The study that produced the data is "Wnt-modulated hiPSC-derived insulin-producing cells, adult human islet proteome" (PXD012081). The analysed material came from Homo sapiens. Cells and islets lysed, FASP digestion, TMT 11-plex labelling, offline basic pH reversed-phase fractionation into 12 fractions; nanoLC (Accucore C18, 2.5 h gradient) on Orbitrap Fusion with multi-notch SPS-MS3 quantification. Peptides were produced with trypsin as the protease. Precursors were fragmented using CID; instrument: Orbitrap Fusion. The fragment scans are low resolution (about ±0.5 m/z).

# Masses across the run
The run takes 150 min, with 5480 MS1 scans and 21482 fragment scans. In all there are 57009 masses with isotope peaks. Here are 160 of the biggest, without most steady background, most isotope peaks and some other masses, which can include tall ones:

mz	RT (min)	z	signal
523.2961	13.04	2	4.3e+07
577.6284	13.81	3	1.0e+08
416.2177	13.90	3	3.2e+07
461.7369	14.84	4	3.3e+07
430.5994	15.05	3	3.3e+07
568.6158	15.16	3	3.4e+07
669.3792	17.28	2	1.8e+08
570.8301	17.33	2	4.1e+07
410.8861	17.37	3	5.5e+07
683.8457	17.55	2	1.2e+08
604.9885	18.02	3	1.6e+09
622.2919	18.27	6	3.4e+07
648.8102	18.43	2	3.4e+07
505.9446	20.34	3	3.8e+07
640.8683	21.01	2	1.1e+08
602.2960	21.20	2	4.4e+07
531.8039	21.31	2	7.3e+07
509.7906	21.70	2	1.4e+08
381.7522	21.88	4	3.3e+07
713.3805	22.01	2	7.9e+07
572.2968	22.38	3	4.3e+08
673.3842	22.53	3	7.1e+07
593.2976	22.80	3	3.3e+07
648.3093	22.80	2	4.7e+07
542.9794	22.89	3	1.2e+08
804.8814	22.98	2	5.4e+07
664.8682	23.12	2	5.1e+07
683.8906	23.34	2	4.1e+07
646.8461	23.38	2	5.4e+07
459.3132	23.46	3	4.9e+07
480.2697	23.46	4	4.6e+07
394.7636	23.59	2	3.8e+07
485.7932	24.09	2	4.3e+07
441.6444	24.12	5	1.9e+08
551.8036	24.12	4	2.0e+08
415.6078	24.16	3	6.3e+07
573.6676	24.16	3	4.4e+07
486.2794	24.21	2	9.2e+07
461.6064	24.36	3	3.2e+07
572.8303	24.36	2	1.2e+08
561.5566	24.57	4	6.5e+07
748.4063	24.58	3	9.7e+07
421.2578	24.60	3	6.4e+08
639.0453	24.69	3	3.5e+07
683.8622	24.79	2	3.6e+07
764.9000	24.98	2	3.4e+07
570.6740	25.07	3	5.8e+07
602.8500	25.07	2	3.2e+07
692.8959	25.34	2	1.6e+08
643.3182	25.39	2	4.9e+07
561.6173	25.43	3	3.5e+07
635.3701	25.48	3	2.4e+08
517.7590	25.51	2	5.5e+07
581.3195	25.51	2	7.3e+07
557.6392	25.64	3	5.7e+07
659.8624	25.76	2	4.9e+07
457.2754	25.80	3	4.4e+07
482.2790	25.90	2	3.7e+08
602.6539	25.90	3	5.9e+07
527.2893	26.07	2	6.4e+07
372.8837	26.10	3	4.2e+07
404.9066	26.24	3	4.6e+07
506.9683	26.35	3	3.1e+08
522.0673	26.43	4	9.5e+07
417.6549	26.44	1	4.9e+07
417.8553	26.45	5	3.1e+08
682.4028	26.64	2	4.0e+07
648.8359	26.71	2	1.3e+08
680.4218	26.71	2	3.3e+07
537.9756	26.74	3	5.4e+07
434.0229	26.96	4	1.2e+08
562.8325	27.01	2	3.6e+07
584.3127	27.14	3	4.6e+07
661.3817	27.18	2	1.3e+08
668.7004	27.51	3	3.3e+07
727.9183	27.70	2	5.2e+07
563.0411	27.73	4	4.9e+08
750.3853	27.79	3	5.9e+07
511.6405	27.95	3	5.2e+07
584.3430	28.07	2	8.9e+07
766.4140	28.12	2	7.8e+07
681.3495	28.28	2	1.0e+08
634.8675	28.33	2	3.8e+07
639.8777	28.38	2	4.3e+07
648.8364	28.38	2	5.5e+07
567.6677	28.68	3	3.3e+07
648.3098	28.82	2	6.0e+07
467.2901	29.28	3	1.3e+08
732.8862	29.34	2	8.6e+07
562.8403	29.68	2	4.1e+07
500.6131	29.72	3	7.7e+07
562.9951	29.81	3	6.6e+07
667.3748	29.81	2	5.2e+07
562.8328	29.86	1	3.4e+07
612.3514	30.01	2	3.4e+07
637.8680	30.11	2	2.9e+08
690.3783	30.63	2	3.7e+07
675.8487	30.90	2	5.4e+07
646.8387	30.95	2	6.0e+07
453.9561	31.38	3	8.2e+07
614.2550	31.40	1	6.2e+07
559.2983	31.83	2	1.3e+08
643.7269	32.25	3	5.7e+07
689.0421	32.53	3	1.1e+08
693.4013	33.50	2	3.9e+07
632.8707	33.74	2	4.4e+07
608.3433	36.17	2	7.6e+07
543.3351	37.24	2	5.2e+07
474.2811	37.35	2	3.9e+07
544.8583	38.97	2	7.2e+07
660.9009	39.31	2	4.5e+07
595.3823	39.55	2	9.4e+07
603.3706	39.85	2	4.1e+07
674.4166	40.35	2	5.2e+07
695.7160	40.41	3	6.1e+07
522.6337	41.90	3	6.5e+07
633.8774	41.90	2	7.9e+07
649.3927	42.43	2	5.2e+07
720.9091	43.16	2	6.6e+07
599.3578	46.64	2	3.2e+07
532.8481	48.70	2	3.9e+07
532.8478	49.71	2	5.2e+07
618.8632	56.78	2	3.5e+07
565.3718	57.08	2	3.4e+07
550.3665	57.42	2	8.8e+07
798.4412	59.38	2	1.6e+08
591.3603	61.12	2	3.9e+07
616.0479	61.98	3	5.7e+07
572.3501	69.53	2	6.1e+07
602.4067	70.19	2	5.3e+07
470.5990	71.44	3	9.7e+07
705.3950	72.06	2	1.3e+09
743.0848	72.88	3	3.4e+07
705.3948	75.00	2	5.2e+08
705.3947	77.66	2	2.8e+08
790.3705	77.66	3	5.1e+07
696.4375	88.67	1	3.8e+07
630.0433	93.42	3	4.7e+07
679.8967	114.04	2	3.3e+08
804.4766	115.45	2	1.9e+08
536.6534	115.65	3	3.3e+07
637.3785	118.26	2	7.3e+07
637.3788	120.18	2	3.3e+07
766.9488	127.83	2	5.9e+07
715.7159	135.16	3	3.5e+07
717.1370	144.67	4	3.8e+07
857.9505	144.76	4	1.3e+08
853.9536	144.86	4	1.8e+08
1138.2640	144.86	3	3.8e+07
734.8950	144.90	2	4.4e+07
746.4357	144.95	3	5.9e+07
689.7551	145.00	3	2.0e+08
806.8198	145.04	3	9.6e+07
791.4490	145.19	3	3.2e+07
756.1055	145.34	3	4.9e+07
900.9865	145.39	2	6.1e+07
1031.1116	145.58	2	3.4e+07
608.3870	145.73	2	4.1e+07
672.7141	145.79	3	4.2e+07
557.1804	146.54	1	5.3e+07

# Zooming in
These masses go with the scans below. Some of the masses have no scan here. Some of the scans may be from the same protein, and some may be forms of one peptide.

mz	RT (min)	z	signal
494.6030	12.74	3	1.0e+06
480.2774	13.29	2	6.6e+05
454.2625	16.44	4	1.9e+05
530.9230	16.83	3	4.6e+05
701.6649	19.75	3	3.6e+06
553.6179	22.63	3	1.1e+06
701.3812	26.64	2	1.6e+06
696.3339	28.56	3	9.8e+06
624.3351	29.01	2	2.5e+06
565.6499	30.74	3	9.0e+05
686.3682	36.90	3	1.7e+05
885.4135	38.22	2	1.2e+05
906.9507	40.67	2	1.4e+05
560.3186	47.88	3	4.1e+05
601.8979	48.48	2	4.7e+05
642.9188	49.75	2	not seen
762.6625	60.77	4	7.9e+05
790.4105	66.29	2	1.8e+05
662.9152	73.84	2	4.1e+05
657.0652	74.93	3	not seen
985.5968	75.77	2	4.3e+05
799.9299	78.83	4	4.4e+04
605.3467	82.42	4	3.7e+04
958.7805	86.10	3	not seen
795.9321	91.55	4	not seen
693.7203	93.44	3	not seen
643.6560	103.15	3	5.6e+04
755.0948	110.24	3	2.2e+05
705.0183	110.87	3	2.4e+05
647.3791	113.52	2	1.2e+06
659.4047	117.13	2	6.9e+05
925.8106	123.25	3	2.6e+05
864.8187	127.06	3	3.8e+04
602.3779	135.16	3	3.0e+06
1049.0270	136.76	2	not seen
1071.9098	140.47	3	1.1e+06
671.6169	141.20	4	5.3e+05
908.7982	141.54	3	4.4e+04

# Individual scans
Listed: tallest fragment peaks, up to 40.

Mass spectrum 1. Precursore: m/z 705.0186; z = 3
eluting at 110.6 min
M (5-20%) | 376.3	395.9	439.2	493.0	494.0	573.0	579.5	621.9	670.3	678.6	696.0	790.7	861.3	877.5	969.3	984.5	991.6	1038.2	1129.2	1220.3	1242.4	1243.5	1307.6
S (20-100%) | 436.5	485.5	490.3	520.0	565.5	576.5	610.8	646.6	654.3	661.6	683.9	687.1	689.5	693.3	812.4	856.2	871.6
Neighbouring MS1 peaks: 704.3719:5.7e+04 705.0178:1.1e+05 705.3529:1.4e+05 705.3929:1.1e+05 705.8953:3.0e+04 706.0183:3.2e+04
Ions assigned: 436.5 = y7++, 485.5 = b6++, 490.3 = y4, 493.0 = y8++, 565.5 = b7++, 573.0 = y9++, 579.5 = b3, 621.9 = b8++, 661.6 = b9-H2O++, 670.3 = b9++, 812.4 = b11++, 861.3 = b12++, 871.6 = y7, 984.5 = y8, 991.6 = b14++
First choice: (+229.16)-DAYYNLC(+57.02)LPQRPNM(+15.99)I
Chance of being right: 0.99
Alternatives: n/a
Protein: Ufm1-specific protease 2 (UFSP2, Q9NUQ7)

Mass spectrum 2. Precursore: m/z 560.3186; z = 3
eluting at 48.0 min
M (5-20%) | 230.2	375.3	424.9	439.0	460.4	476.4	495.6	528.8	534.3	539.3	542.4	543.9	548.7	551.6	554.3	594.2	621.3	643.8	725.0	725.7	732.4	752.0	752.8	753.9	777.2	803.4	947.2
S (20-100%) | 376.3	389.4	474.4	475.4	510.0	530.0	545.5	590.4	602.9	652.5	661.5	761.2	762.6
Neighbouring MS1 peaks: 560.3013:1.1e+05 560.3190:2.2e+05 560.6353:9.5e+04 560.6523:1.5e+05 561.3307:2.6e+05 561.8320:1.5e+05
Ions assigned: 376.3 = y1, 389.4 = b4++, 439.0 = b5++, 474.4 = b6++, 510.0 = b7++, 545.5 = b8++, 554.3 = p-H2O+++, 590.4 = y3, 602.9 = b9++, 643.8 = b10-NH3++ or b10-H2O++, 652.5 = b10++, 661.5 = y4, 732.4 = y5, 777.2 = b4, 803.4 = y6
First choice: (+229.16)-RMMEVAAADVK(+229.16)
Chance of being right: 0.99
Alternatives: n/a
Protein: Cytosolic non-specific dipeptidase (CNDP2, Q96KP4)

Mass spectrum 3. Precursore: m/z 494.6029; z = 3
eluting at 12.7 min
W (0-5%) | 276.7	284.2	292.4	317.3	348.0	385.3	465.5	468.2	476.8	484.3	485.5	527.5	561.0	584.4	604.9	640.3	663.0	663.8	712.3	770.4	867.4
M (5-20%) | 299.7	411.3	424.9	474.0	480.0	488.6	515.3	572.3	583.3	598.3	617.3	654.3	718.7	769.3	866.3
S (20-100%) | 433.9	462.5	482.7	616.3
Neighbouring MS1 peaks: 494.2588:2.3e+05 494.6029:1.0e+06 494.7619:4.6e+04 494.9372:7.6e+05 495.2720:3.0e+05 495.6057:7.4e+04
Ions assigned: 385.3 = y7++, 411.3 = y3, 424.9 = y8-H2O++, 433.9 = y8++, 484.3 = y9++, 515.3 = b3, 583.3 = y5 or y11++, 598.3 = b4-H2O, 604.9 = b10++, 616.3 = b4, 617.3 = b4 isotope, 654.3 = b11++, 712.3 = y6, 769.3 = y7, 866.3 = y8, 867.4 = y8 isotope
First choice: (+229.16)-SPTTPGETAHVR
Chance of being right: 0.99
Alternatives: n/a
Protein: Carboxypeptidase A2 (CPA2, P48052)

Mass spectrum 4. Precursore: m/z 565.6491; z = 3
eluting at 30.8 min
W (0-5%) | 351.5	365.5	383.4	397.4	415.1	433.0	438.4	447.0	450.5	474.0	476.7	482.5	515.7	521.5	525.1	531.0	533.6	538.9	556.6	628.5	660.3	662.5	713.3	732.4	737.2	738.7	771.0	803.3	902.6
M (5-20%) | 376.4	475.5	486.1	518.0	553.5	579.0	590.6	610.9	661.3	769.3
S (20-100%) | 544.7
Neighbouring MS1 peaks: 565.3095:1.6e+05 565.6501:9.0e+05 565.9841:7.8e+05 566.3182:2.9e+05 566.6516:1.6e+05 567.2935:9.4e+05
Against scan 2, this peptide measures about 15.99 Da heavier. Shared peaks include that scan's y1, y3 and y5. Moved by the same mass, divided by the ion's charge: that scan's b4++ to 397.4, b5++ to 447.0, b6++ to 482.5, b7++ to 518.0, b8++ to 553.5.
Ions assigned: 376.4 = y1, 397.4 = b4++, 447.0 = b5++, 475.5 = y2, 482.5 = b6++, 518.0 = b7++, 544.7 = b8-H2O++, 553.5 = b8++, 590.6 = y3, 610.9 = b9++, 660.3 = b10++, 732.4 = y5
First choice: (+229.16)-RMM(+15.99)EVAAADVK(+229.16)
Chance of being right: 0.50
Alternatives: (+229.16)-RM(+15.99)MEVAAADVK(+229.16) [0.50]
Localization is not certain.
Protein: Cytosolic non-specific dipeptidase (CNDP2, Q96KP4)

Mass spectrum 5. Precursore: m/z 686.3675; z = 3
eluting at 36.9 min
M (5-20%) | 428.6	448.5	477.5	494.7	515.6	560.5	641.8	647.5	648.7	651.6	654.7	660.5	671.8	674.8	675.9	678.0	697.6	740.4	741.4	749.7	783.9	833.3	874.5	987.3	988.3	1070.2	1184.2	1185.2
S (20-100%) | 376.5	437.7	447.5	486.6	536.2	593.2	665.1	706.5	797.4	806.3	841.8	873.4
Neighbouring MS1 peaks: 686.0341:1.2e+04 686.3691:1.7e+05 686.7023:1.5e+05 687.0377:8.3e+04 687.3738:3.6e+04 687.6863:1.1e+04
Ions assigned: 376.5 = y1, 437.7 = y6++, 447.5 = y2, 448.5 = y2 isotope, 477.5 = b7-H2O++, 486.6 = b7++, 494.7 = y7++, 536.2 = b8++, 560.5 = y3, 593.2 = b9++, 641.8 = b10++, 647.5 = y4, 648.7 = y4 isotope, 740.4 = b12-H2O++, 749.7 = b12++, 806.3 = b13++, 841.8 = b14++, 873.4 = y6, 874.5 = y6 isotope
First choice: (+229.16)-HSSEATEVNPESLAK(+229.16)
Chance of being right: 0.99
Alternatives: n/a
Protein: Zinc finger ZZ-type and EF-hand domain-containing protein 1 (ZZEF1, O43149)

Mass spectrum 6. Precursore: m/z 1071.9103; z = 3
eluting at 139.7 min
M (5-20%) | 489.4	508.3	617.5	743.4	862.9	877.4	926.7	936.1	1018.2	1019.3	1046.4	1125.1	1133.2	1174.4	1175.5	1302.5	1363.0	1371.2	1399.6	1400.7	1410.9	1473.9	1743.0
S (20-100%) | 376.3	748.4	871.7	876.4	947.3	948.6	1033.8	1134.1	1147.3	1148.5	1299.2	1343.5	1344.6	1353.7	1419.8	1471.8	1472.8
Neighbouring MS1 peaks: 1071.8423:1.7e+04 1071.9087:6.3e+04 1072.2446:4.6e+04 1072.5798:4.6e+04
Ions assigned: 376.3 = y1, 489.4 = y2, 617.5 = y3, 743.4 = b5, 748.4 = y4, 862.9 = y13-H2O++, 871.7 = y13++, 876.4 = y5, 877.4 = y5 isotope, 936.1 = y14++, 947.3 = y6, 1018.2 = b7, 1019.3 = b7 isotope, 1033.8 = y16++, 1046.4 = y7, 1125.1 = b18-H2O++, 1134.1 = b18++, 1147.3 = b8, 1148.5 = b8 isotope, 1174.4 = y8, 1175.5 = y8 isotope, 1299.2 = b21++, 1302.5 = y9, 1343.5 = b10 or y21++, 1363.0 = b22++, 1419.8 = b23++, 1471.8 = b11, 1472.8 = b11 isotope, 1743.0 = y13
First choice: (+229.16)-NPSTNFQEPVQPLTQ(+0.98)QQVAQMQLK(+229.16)
Chance of being right: 0.25
Alternatives: (+229.16)-NPSTNFQEPVQ(+0.98)PLTQQQVAQMQLK(+229.16) [0.15]; (+229.16)-NPSTNFQEPVQPLTQQQ(+0.98)VAQMQLK(+229.16) [0.15]; (+229.16)-NPSTNFQ(+0.98)EPVQPLTQQQVAQMQLK(+229.16) [0.10]
Localization is not certain.
Protein: Spermidine synthase (SRM, P19623), if the peptide is right

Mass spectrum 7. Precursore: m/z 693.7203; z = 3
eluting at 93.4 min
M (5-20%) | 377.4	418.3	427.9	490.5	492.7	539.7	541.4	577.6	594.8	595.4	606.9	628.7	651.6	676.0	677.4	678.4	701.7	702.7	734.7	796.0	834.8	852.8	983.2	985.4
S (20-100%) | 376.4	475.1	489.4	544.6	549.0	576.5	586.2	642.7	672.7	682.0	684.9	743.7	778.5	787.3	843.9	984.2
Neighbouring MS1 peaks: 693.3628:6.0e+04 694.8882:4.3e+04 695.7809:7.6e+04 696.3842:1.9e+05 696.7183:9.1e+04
Ions assigned: 376.4 = y1, 377.4 = y1 isotope, 489.4 = y2, 490.5 = y2 isotope, 544.6 = b10++, 576.5 = y3, 594.8 = b11++, 651.6 = b12++, 677.4 = y4, 678.4 = y4 isotope, 743.7 = b14-H2O++, 778.5 = y5, 796.0 = b15++
First choice: (+229.16)-EAGFGGGPNATITTSLK(+229.16)
Chance of being right: 0.90
Alternatives: n/a
Protein: Major centromere autoantigen B (CENPB, P07199)

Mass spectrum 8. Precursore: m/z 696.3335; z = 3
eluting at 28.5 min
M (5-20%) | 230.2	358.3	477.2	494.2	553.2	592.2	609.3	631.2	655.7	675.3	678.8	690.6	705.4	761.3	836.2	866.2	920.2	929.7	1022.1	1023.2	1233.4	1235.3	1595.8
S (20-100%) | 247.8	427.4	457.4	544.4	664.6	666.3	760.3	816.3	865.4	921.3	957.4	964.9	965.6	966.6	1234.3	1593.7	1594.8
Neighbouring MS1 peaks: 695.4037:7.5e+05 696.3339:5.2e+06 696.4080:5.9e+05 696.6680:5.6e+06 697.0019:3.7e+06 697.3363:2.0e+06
Ions assigned: 247.8 = y3++, 358.3 = b1, 427.4 = y6++, 457.4 = b2, 477.2 = y3-NH3, 494.2 = y3, 544.4 = b3 or b8-H2O++, 553.2 = b8++, 592.2 = y4-NH3, 609.3 = y4, 631.2 = b4, 664.6 = y10++, 690.6 = p-H2O+++, 705.4 = y5-NH3, 760.3 = b5, 761.3 = b5 isotope, 816.3 = y13++, 836.2 = y6-NH3, 865.4 = y14++, 920.2 = b6, 957.4 = b14++, 1234.3 = b9, 1235.3 = b9 isotope, 1593.7 = b12, 1594.8 = b12 isotope
First choice: (+229.16)-QVSSEC(+57.02)QGEMLDYRR
Chance of being right: 0.99
Alternatives: n/a
Protein: Golgi apparatus protein 1 (GLG1, Q92896)

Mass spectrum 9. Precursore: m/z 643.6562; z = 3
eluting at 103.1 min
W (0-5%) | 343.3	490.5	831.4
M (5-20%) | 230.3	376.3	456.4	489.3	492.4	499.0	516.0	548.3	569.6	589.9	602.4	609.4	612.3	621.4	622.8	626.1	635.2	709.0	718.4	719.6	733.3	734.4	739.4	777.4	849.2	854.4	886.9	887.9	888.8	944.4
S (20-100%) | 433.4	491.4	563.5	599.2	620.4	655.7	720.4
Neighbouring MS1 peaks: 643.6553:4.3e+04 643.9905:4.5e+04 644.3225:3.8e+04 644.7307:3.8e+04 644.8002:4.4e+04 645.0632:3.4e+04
Ions assigned: 376.3 = y1, 489.3 = b2, 491.4 = y2, 492.4 = y2 isotope, 499.0 = b6++, 548.3 = a3, 563.5 = b7++, 589.9 = b8-H2O++, 599.2 = b8++, 602.4 = y3-H2O, 620.4 = y3, 621.4 = y3 isotope, 655.7 = b9++, 718.4 = b4-H2O, 733.3 = y4, 831.4 = b5-H2O
First choice: (+229.16)-QMSC(+57.02)LM(+15.99)EALEDK(+229.16)
Chance of being right: 0.90
Alternatives: (+229.16)-QM(+15.99)SC(+57.02)LMEALEDK(+229.16) [0.05]
Localization is not certain.
Protein: Golgi apparatus protein 1 (GLG1, Q92896)

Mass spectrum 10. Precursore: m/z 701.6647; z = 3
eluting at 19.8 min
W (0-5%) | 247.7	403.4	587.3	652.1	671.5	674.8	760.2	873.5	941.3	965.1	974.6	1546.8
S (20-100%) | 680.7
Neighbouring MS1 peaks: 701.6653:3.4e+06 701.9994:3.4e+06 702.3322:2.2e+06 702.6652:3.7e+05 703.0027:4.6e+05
Ions assigned: 247.7 = y3++
First choice: (+229.16)-QVSSEC(+57.02)QGEM(+15.99)LDYRR
Chance of being right: 0.90
Alternatives: n/a
Protein: Golgi apparatus protein 1 (GLG1, Q92896)

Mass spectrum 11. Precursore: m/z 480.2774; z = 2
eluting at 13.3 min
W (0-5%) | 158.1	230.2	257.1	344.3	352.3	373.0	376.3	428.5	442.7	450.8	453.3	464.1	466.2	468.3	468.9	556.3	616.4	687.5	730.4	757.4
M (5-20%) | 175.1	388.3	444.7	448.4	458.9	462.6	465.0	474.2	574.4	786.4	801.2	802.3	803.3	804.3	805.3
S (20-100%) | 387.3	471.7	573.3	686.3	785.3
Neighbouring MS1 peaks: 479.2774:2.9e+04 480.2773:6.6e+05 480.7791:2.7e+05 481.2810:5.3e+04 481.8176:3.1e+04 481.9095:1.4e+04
Ions assigned: 158.1 = y1-NH3, 175.1 = y1, 344.3 = b2, 387.3 = y3, 388.3 = y3 isotope, 471.7 = p-H2O++, 573.3 = b5, 574.4 = b5 isotope, 616.4 = y6, 785.3 = b7, 786.4 = b7 isotope
First choice: (+229.16)-GGDGGVLR
Chance of being right: 0.65
Alternatives: n/a
Protein: Spermidine synthase (SRM, P19623), if the peptide is right

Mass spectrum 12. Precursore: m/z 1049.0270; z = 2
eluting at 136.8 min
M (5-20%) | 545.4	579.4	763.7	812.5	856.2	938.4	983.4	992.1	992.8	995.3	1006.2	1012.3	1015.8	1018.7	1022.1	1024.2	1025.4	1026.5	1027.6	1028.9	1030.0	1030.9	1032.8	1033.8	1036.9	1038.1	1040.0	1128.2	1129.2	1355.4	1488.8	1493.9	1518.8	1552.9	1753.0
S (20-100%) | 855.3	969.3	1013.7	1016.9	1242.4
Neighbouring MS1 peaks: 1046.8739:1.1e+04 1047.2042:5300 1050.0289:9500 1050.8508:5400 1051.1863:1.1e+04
Relative to scan 1, the neutral mass is about 15.99 Da lighter. Shared peaks include scan 1's b11++. Shifted by that mass, divided by the ion's charge: scan 1's b14++ to 983.4, y7 to 855.3.
Ions assigned: 812.5 = b11++, 855.3 = y7, 969.3 = b6, 983.4 = b14++, 1040.0 = p-H2O++, 1128.2 = y9, 1129.2 = b7, 1242.4 = b8, 1355.4 = y11, 1518.8 = y12
First choice: (+229.16)-DAYYNLC(+57.02)LPQRPNMI
Chance of being right: 0.99
Alternatives: n/a
Protein: Ufm1-specific protease 2 (UFSP2, Q9NUQ7)

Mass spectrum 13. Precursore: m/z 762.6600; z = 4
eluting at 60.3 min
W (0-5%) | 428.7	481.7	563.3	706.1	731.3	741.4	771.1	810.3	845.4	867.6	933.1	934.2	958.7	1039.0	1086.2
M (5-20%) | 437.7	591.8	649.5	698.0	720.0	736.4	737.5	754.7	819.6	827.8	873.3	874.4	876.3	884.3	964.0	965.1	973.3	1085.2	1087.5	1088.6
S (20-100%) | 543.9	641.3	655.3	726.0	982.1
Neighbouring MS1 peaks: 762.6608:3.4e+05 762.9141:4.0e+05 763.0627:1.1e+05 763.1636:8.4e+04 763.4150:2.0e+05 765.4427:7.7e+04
Ions assigned: 437.7 = b5++, 481.7 = y4++, 563.3 = y5++, 591.8 = b8++ or y6++, 641.3 = y7++, 655.3 = y13+++, 698.0 = y8++, 726.0 = y15+++, 736.4 = b4, 737.5 = b4 isotope, 819.6 = y10++, 873.3 = b5, 876.3 = y11++, 973.3 = y13-H2O++ or y13-NH3++, 982.1 = y13++
First choice: (+229.16)-YLTEHPDPNNENIVGYN(+0.98)NK(+229.16)K(+229.16)
Chance of being right: 0.30
Alternatives: (+229.16)-YLTEHPDPNNENIVGYNN(+0.98)K(+229.16)K(+229.16) [0.25]; (+229.16)-YLTEHPDPN(+0.98)NENIVGYNNK(+229.16)K(+229.16) [0.10]
Localization is not certain.
Protein: Pre-mRNA-processing-splicing factor 8 (PRPF8, Q6P2Q9), if the peptide is right

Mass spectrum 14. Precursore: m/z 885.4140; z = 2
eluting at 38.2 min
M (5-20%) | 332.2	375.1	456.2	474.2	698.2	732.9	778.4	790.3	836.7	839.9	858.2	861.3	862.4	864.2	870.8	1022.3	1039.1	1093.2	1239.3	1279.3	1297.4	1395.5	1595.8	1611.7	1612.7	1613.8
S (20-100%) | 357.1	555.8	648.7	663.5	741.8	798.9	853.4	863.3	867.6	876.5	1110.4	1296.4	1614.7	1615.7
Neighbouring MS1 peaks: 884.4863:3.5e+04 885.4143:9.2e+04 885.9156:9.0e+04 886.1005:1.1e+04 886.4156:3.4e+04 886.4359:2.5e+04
Ions assigned: 357.1 = b3-H2O, 375.1 = b3, 456.2 = b4-H2O, 474.2 = b4, 555.8 = y7++, 648.7 = y9++, 663.5 = y3, 698.2 = y10++, 732.9 = y11-H2O++, 741.8 = y11++, 778.4 = y4, 798.9 = y12++, 861.3 = y5-H2O, 862.4 = y5-NH3, 863.3 = a8, 876.5 = p-H2O++, 1022.3 = y6-NH3, 1110.4 = y7, 1239.3 = y8, 1296.4 = y9, 1297.4 = y9 isotope, 1395.5 = y10, 1595.8 = b12
First choice: (+42.01)-MNSVGEAC(+57.02)TDMK(+229.16)R
Chance of being right: 0.99
Alternatives: n/a
Protein: TP53-regulated inhibitor of apoptosis 1 (TRIAP1, O43715)

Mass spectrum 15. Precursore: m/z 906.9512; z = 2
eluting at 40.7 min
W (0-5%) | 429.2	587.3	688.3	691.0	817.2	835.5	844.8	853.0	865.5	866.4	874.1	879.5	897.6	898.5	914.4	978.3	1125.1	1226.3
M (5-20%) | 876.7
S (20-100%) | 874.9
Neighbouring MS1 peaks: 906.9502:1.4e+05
Ions assigned: -
First choice: (+229.16)-AQSSC(+57.02)C(+57.02)HFMVK(+229.16)
Chance of being right: 0.60
Alternatives: n/a
Protein: Hematopoietic SH2 domain-containing protein (HSH2D, Q96JZ2), if the peptide is right

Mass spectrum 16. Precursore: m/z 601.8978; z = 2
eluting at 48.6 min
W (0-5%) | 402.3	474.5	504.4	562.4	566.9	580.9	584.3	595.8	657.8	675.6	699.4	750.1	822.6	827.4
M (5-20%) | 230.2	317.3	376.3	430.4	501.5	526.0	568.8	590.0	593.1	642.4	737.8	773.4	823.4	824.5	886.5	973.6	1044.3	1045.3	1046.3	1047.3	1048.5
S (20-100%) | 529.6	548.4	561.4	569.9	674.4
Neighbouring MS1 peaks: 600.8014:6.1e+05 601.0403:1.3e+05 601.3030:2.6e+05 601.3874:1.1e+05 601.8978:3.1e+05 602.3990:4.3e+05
Ions assigned: 317.3 = b1, 376.3 = y1, 402.3 = a2, 430.4 = b2, 501.5 = a3, 504.4 = y2, 529.6 = b3, 561.4 = y3, 562.4 = y3 isotope, 593.1 = p-H2O++, 642.4 = b4, 674.4 = y4, 675.6 = y4 isotope, 699.4 = b5, 773.4 = y5, 827.4 = b6, 886.5 = y6
First choice: (+229.16)-SLVLGQK(+229.16)
Chance of being right: 0.90
Alternatives: n/a

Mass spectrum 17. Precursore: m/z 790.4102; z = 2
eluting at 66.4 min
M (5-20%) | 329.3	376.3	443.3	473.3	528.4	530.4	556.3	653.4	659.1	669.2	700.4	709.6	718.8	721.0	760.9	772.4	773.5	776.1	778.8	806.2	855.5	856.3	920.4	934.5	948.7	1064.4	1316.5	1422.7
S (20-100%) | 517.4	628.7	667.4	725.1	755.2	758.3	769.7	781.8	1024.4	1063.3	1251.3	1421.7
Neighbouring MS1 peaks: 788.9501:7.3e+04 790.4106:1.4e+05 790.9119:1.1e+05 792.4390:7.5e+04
Ions assigned: 329.3 = b1, 443.3 = b2, 517.4 = y4, 528.4 = a3, 556.3 = b3, 667.4 = b10++, 700.4 = b5, 934.5 = b7, 1024.4 = y9, 1251.3 = y11, 1316.5 = b10-NH3
First choice: (+229.16)-VNIGSSFENRPM
Chance of being right: 0.99
Alternatives: n/a
Protein: Carboxypeptidase A2 (CPA2, P48052)

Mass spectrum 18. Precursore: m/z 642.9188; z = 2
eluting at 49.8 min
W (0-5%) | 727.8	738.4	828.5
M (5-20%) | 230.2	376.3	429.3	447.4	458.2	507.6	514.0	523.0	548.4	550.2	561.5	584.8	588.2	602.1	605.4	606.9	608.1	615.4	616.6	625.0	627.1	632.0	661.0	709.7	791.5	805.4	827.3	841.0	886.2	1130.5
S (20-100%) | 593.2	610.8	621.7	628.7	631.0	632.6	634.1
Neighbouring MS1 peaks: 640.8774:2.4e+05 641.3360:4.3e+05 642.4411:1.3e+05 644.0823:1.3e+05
Ions assigned: -
First choice: no reliable match

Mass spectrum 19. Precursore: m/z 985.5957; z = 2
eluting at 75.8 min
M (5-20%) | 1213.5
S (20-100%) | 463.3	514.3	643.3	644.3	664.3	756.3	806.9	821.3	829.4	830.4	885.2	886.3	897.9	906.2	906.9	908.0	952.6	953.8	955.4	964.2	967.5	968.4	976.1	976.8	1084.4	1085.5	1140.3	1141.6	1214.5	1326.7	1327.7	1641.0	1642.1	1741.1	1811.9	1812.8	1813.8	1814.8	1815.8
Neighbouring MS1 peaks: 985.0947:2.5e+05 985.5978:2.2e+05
Ions assigned: 463.3 = y2, 514.3 = b3, 643.3 = b4, 644.3 = b4 isotope, 664.3 = y10++, 756.3 = b5, 821.3 = y13++, 829.4 = y6, 885.2 = b6, 976.1 = p-H2O++, 976.8 = p-NH3++, 1084.4 = y8, 1140.3 = b8, 1213.5 = y9, 1326.7 = y10, 1641.0 = y13
First choice: (+229.16)-VGQEIEVRPGIVSK(+229.16) isolated at M+1
Chance of being right: 0.99
Alternatives: n/a
Protein: Eukaryotic translation initiation factor 2 subunit 3 (EIF2S3, P41091)

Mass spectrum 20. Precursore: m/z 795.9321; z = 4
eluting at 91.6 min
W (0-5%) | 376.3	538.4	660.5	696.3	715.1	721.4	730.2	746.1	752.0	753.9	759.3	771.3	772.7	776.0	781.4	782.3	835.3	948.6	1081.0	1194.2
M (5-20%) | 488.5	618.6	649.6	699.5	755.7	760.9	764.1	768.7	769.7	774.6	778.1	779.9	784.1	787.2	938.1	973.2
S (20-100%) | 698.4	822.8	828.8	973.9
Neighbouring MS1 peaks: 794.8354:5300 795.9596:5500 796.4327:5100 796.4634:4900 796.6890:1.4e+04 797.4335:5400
Ions assigned: 376.3 = y1, 618.6 = b10++, 649.6 = y12+++, 698.4 = b5, 699.5 = b5 isotope, 760.9 = y8++, 828.8 = y17+++, 973.9 = y12++, 1081.0 = y14++
First choice: (+229.16)-NAPSVPPQNTPQEAQQVDMWK(+229.16)K(+229.16)
Chance of being right: 0.90
Alternatives: n/a
Protein: Cleavage stimulation factor subunit 3 (CSTF3, Q12996)

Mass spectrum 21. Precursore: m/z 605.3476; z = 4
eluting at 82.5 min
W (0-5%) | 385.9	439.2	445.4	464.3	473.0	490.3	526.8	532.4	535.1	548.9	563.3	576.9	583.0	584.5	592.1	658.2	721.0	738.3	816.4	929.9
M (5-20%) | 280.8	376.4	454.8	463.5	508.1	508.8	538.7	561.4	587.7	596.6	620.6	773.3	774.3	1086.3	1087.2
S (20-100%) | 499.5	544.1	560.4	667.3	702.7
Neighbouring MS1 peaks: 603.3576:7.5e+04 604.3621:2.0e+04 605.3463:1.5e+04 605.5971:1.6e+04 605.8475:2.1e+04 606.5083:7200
Ions assigned: 280.8 = y3++, 376.4 = y1, 385.9 = y5++, 445.4 = y2-H2O, 463.5 = y2, 544.1 = b10++, 560.4 = y3, 561.4 = y3 isotope, 584.5 = b4, 667.3 = y11++, 702.7 = y12++
First choice: (+229.16)-SPAVATSTAAPPPPSSPLPSK(+229.16)
Chance of being right: 0.90
Alternatives: n/a
Protein: Isoform 2 of Ubiquitin-associated protein 2-like (UBAP2L, Q14157-1) (or a close relative)

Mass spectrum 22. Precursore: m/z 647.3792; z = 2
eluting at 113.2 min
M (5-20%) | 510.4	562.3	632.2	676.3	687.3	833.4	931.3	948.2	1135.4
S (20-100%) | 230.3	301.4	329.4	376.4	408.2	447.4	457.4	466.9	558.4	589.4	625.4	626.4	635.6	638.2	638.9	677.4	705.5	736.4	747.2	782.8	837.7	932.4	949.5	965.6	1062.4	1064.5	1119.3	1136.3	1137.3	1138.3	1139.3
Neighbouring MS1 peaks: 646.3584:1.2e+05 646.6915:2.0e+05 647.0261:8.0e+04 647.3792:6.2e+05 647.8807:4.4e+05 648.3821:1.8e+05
Ions assigned: 301.4 = a1, 329.4 = b1, 457.4 = b2, 558.4 = b3, 589.4 = y5, 705.5 = b4, 736.4 = y6, 837.7 = y7, 949.5 = b6, 965.6 = y8
First choice: (+229.16)-VQTFPFLGR
Chance of being right: 0.99
Alternatives: n/a
Protein: DNA polymerase delta catalytic subunit (POLD1, P28340)

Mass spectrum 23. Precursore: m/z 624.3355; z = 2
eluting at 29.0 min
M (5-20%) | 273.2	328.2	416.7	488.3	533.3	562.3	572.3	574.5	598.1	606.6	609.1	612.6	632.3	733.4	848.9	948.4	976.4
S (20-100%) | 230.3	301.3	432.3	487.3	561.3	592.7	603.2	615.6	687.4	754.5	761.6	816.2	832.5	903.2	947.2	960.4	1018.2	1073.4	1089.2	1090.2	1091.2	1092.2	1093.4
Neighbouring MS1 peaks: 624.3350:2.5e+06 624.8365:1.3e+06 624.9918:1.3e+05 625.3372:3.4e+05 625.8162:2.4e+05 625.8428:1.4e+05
Ions assigned: 273.2 = a1, 301.3 = b1, 328.2 = y3-NH3, 432.3 = b2, 487.3 = y5, 488.3 = y5 isotope, 533.3 = a3, 561.3 = b3, 562.3 = b3 isotope, 615.6 = p-H2O++, 632.3 = b4, 687.4 = y7, 733.4 = a5, 761.6 = b5, 816.2 = y8, 832.5 = b6, 903.2 = b7, 947.2 = y9, 948.4 = y9 isotope, 960.4 = b8, 1073.4 = b9
First choice: (+229.16)-AMEAEAAGLR
Chance of being right: 0.99
Alternatives: n/a
Protein: Myosin-14 (MYH14, Q7Z406)

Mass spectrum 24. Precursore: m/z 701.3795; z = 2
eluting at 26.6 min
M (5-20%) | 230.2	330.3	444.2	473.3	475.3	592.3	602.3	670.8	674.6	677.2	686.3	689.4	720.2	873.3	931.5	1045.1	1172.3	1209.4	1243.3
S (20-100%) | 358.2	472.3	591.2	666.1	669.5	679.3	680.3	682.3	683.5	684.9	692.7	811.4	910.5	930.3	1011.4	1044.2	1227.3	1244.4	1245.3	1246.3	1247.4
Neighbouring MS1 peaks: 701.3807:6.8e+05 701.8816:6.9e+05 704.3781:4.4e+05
Ions assigned: 330.3 = a1, 358.2 = b1, 444.2 = a2, 472.3 = b2, 473.3 = b2 isotope, 591.2 = y5, 592.3 = y5 isotope, 682.3 = b4, 692.7 = p-H2O++, 720.2 = y6, 811.4 = b5, 910.5 = b6, 930.3 = y8, 1011.4 = b7, 1044.2 = y9, 1045.1 = y9 isotope
First choice: (+229.16)-QNPIEVTSER
Chance of being right: 0.99
Alternatives: n/a
Protein: TSC22 domain family protein 1 (TSC22D1, Q15714)

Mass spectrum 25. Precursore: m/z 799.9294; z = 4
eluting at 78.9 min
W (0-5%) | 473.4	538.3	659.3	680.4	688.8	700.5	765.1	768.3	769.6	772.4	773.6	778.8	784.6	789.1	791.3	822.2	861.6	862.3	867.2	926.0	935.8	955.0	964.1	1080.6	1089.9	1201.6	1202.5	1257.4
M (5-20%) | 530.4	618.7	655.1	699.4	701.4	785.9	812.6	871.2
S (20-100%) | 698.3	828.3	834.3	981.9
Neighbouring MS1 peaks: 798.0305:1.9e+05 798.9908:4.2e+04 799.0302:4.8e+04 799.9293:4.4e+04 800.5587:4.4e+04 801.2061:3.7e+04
Relative to scan 20, the neutral mass is about 15.99 Da heavier. Shared peaks include scan 20's b5 and b10++. Moved by the same mass, divided by the ion's charge: that scan's y12++ to 981.9, y12+++ to 655.1.
Ions assigned: 618.7 = b10++, 655.1 = y12+++, 698.3 = b5, 699.4 = b5 isotope, 981.9 = y12++, 1201.6 = y16++
First choice: (+229.16)-NAPSVPPQNTPQEAQQVDM(+15.99)WK(+229.16)K(+229.16)
Chance of being right: 0.60
Alternatives: n/a
Protein: Cleavage stimulation factor subunit 3 (CSTF3, Q12996), if the peptide is right

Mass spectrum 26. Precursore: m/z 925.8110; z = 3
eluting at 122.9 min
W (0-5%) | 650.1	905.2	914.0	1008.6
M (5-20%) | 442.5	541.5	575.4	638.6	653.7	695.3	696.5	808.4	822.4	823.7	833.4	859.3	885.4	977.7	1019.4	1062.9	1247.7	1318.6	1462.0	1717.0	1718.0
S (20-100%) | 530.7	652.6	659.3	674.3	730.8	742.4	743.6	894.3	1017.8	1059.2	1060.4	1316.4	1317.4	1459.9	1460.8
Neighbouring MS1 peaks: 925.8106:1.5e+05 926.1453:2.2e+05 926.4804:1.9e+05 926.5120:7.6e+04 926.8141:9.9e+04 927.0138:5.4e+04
Ions assigned: 442.5 = b2, 530.7 = y10++, 652.6 = b4, 653.7 = b4 isotope, 730.8 = b13++, 742.4 = y7, 743.6 = y15++, 808.4 = y16++, 822.4 = b6, 859.3 = b16++, 977.7 = y20++, 1008.6 = b19-H2O++, 1017.8 = b19++, 1059.2 = y10, 1060.4 = y10 isotope, 1062.9 = y22++, 1316.4 = y13, 1317.4 = y13 isotope, 1459.9 = b13, 1460.8 = b13 isotope, 1717.0 = b16, 1718.0 = b16 isotope
First choice: (+229.16)-IVPLP(+15.99)GPP(+15.99)GAEGLP(+15.99)GSP(+15.99)GFP(+15.99)GPQGDR
Chance of being right: 0.35
Alternatives: n/a
Protein: Collagen alpha-1(IV) chain (COL4A1, P02462), if the peptide is right

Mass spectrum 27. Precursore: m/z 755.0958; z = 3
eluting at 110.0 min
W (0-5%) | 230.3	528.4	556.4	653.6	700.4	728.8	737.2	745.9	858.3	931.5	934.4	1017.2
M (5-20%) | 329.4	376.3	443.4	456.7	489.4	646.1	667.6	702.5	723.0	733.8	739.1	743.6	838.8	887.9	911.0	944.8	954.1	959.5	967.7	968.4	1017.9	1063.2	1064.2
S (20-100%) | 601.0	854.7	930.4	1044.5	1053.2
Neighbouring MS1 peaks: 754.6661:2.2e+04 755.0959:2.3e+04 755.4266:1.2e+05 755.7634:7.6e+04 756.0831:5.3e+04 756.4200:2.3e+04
Compared with scan 17, this peptide measures about 683.46 Da heavier. The peaks in common include that scan's b1, b2, b3, b5, b7 and b10++.
Ions assigned: 329.4 = b1, 376.3 = y1, 443.4 = b2, 489.4 = y2, 528.4 = a3, 556.4 = b3, 601.0 = y8++, 667.6 = b10++, 700.4 = b5, 702.5 = y4, 739.1 = y10++, 854.7 = y13++, 887.9 = b14++, 911.0 = y14++, 930.4 = y6, 931.5 = y6 isotope, 934.4 = b7, 944.8 = b15++, 968.4 = y15++
First choice: (+229.16)-VNIGSSFENRPMNVLK(+229.16)
Chance of being right: 0.99
Alternatives: n/a
Protein: Carboxypeptidase A2 (CPA2, P48052)

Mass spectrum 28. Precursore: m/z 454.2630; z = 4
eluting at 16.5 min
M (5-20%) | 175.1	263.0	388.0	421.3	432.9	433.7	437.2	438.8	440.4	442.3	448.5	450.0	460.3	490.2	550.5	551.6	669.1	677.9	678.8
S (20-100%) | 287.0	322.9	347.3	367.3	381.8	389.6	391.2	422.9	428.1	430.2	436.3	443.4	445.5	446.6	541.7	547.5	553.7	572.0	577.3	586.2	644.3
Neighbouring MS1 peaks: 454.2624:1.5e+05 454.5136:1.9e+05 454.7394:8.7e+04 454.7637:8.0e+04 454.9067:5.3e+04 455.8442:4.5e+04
Ions assigned: 175.1 = y1, 322.9 = y6++, 347.3 = y3, 391.2 = b7+++, 430.2 = y9++ or b3++, 442.3 = y4-H2O, 450.0 = p-H2O++++, 460.3 = y4, 490.2 = b10+++, 547.5 = y5 or b12+++, 550.5 = b6++, 586.2 = b7++, 644.3 = y6, 669.1 = b9-H2O++, 677.9 = b9++
First choice: (+229.16)-K(+229.16)RDPGSAPSLGDR
Chance of being right: 0.99
Alternatives: n/a
Protein: DNA polymerase delta catalytic subunit (POLD1, P28340)

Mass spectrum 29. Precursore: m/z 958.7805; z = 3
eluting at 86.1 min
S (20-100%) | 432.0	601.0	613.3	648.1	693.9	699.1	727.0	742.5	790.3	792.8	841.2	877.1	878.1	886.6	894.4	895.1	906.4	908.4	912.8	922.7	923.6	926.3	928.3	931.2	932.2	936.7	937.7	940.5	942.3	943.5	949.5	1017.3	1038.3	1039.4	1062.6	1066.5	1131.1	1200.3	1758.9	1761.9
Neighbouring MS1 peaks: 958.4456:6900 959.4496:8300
Ions assigned: 601.0 = b8++, 613.3 = y5, 693.9 = b10++, 742.5 = y6, 790.3 = b4, 841.2 = y7, 895.1 = y16++ or b14++, 1017.3 = b16++, 1066.5 = b17++, 1131.1 = b18++
First choice: (+229.16)-YHFLHSADGEGC(+57.02)ANMLVEYSTSR isolated at M+1
Chance of being right: 0.90
Alternatives: n/a
Protein: Golgi to ER traffic protein 4 homolog (GET4, Q7L5D6)

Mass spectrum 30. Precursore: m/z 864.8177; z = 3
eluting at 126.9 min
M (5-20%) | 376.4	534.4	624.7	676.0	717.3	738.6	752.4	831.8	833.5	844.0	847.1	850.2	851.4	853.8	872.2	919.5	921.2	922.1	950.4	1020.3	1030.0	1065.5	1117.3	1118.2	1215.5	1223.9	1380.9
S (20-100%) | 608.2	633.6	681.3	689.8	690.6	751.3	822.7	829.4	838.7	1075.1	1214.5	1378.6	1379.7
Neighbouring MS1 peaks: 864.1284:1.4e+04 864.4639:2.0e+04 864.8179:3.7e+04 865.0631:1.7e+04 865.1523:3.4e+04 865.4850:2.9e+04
Ions assigned: 608.2 = y10++, 633.6 = b9++, 676.0 = y4-H2O, 681.3 = b10-NH3++ or b10-H2O++, 689.8 = b10++, 717.3 = b4, 738.6 = b11++, 751.3 = y5, 752.4 = y5 isotope, 822.7 = b13++, 850.2 = y6, 851.4 = y6 isotope, 872.2 = b14++, 921.2 = b15++, 950.4 = b16++, 1030.0 = b17++, 1065.5 = b18++, 1117.3 = y9, 1118.2 = y9 isotope, 1214.5 = y10, 1215.5 = y10 isotope, 1378.6 = b10, 1379.7 = b10 isotope
First choice: (+229.16)-ARPYLFSNSLPPAVVGC(+57.02)ASK(+229.16)
Chance of being right: 0.99
Alternatives: n/a
Protein: 2-amino-3-ketobutyrate coenzyme A ligase, mitochondrial (GCAT, O75600)

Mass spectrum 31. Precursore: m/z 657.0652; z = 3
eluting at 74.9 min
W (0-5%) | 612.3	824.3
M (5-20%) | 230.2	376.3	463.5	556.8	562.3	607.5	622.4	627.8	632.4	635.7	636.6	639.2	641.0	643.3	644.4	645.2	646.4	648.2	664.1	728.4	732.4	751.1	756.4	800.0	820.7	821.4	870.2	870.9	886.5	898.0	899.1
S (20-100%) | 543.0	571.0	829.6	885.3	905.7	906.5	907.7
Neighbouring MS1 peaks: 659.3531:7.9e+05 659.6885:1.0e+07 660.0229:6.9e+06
Ions assigned: 376.3 = y1, 543.0 = y8++, 562.3 = y3, 571.0 = b8++, 607.5 = y9++, 643.3 = b4, 644.4 = b4 isotope, 648.2 = b10++, 664.1 = y10++, 732.4 = y5, 756.4 = b5, 821.4 = y13++, 829.6 = y6, 885.3 = b6
First choice: (+229.16)-VGQEIEVRPGIVSK(+229.16)
Chance of being right: 0.99
Alternatives: n/a
Protein: Eukaryotic translation initiation factor 2 subunit 3 (EIF2S3, P41091)

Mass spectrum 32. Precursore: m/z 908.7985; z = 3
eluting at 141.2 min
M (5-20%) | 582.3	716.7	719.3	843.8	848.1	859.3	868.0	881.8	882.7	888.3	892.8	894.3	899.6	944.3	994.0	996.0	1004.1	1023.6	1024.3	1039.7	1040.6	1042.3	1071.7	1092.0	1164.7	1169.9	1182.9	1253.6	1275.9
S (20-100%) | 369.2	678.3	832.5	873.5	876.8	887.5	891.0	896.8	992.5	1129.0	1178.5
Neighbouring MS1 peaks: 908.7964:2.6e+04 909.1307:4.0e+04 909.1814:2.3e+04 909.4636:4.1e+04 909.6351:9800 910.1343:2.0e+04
Ions assigned: 369.2 = y3, 582.3 = y6, 678.3 = b4, 719.3 = y7, 832.5 = y8, 992.5 = y9, 1129.0 = b19++, 1178.5 = b20++, 1275.9 = b22++
First choice: (+229.16)-TFAEPGPISNNDFLC(+57.02)IHGGVPPR
Chance of being right: 0.90
Alternatives: n/a
Protein: Ubiquitin carboxyl-terminal hydrolase 33 (USP33, Q8TEY7)

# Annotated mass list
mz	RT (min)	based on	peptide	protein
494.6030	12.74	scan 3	(+229.16)-SPTTPGETAHVR	CPA2
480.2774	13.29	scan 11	(+229.16)-GGDGGVLR (uncertain)	SRM, if the peptide is right
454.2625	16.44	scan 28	(+229.16)-K(+229.16)RDPGSAPSLGDR	POLD1
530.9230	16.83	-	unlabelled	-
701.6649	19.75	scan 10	(+229.16)-QVSSEC(+57.02)QGEM(+15.99)LDYRR	GLG1
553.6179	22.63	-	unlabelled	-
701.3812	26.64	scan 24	(+229.16)-QNPIEVTSER	TSC22D1
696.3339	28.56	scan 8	(+229.16)-QVSSEC(+57.02)QGEMLDYRR	GLG1
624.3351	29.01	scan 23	(+229.16)-AMEAEAAGLR	MYH14
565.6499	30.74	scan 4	(+229.16)-RMM(+15.99)EVAAADVK(+229.16) (site uncertain)	CNDP2
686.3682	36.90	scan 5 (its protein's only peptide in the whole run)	(+229.16)-HSSEATEVNPESLAK(+229.16)	ZZEF1 (rests on one peptide)
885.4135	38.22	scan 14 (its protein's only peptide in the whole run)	(+42.01)-MNSVGEAC(+57.02)TDMK(+229.16)R	TRIAP1 (rests on one peptide)
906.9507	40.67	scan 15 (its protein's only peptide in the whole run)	(+229.16)-AQSSC(+57.02)C(+57.02)HFMVK(+229.16) (uncertain)	HSH2D, if the peptide is right (rests on one peptide)
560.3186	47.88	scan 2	(+229.16)-RMMEVAAADVK(+229.16)	CNDP2
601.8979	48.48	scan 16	(+229.16)-SLVLGQK(+229.16)	-
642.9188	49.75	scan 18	unlabelled	-
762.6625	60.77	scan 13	(+229.16)-YLTEHPDPNNENIVGYN(+0.98)NK(+229.16)K(+229.16) (only a guess)	PRPF8, if the peptide is right
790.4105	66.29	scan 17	(+229.16)-VNIGSSFENRPM	CPA2
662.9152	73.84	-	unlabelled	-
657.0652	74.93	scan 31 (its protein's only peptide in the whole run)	(+229.16)-VGQEIEVRPGIVSK(+229.16)	EIF2S3 (rests on one peptide)
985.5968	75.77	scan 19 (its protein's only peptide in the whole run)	(+229.16)-VGQEIEVRPGIVSK(+229.16) isolated at M+1	EIF2S3 (rests on one peptide)
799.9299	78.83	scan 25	(+229.16)-NAPSVPPQNTPQEAQQVDM(+15.99)WK(+229.16)K(+229.16) (uncertain)	CSTF3, if the peptide is right
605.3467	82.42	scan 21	(+229.16)-SPAVATSTAAPPPPSSPLPSK(+229.16)	UBAP2L (or a close relative)
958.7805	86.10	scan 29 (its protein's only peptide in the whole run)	(+229.16)-YHFLHSADGEGC(+57.02)ANMLVEYSTSR isolated at M+1	GET4 (rests on one peptide)
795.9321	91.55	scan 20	(+229.16)-NAPSVPPQNTPQEAQQVDMWK(+229.16)K(+229.16)	CSTF3
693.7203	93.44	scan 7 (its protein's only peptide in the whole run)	(+229.16)-EAGFGGGPNATITTSLK(+229.16)	CENPB (rests on one peptide)
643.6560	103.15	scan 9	(+229.16)-QMSC(+57.02)LM(+15.99)EALEDK(+229.16) (site uncertain)	GLG1
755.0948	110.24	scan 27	(+229.16)-VNIGSSFENRPMNVLK(+229.16)	CPA2
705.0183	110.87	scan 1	(+229.16)-DAYYNLC(+57.02)LPQRPNM(+15.99)I	UFSP2
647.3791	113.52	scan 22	(+229.16)-VQTFPFLGR	POLD1
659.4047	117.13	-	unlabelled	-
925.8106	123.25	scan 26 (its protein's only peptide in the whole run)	(+229.16)-IVPLP(+15.99)GPP(+15.99)GAEGLP(+15.99)GSP(+15.99)GFP(+15.99)GPQGDR (only a guess)	COL4A1, if the peptide is right (rests on one peptide)
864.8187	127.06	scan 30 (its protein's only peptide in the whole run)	(+229.16)-ARPYLFSNSLPPAVVGC(+57.02)ASK(+229.16)	GCAT (rests on one peptide)
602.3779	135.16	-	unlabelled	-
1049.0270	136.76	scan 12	(+229.16)-DAYYNLC(+57.02)LPQRPNMI	UFSP2
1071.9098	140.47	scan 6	(+229.16)-NPSTNFQEPVQPLTQ(+0.98)QQVAQMQLK(+229.16) (only a guess)	SRM, if the peptide is right
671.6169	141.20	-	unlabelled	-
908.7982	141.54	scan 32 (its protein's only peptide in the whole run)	(+229.16)-TFAEPGPISNNDFLC(+57.02)IHGGVPPR	USP33 (rests on one peptide)

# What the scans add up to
- Scans 3, 17 and 27: 3 peptides of Carboxypeptidase A2 (CPA2, P48052). These scans cover residues 57-68 and 147-162 of its 419 residues.
- Scans 8, 9 and 10: 2 peptides of Golgi apparatus protein 1 (GLG1, Q92896). These scans cover residues 414-428 and 1089-1100 of its 1179 residues.
- Scans 22 and 28: 2 peptides of DNA polymerase delta catalytic subunit (POLD1, P28340). These scans cover residues 415-423 and 909-921 of its 1107 residues.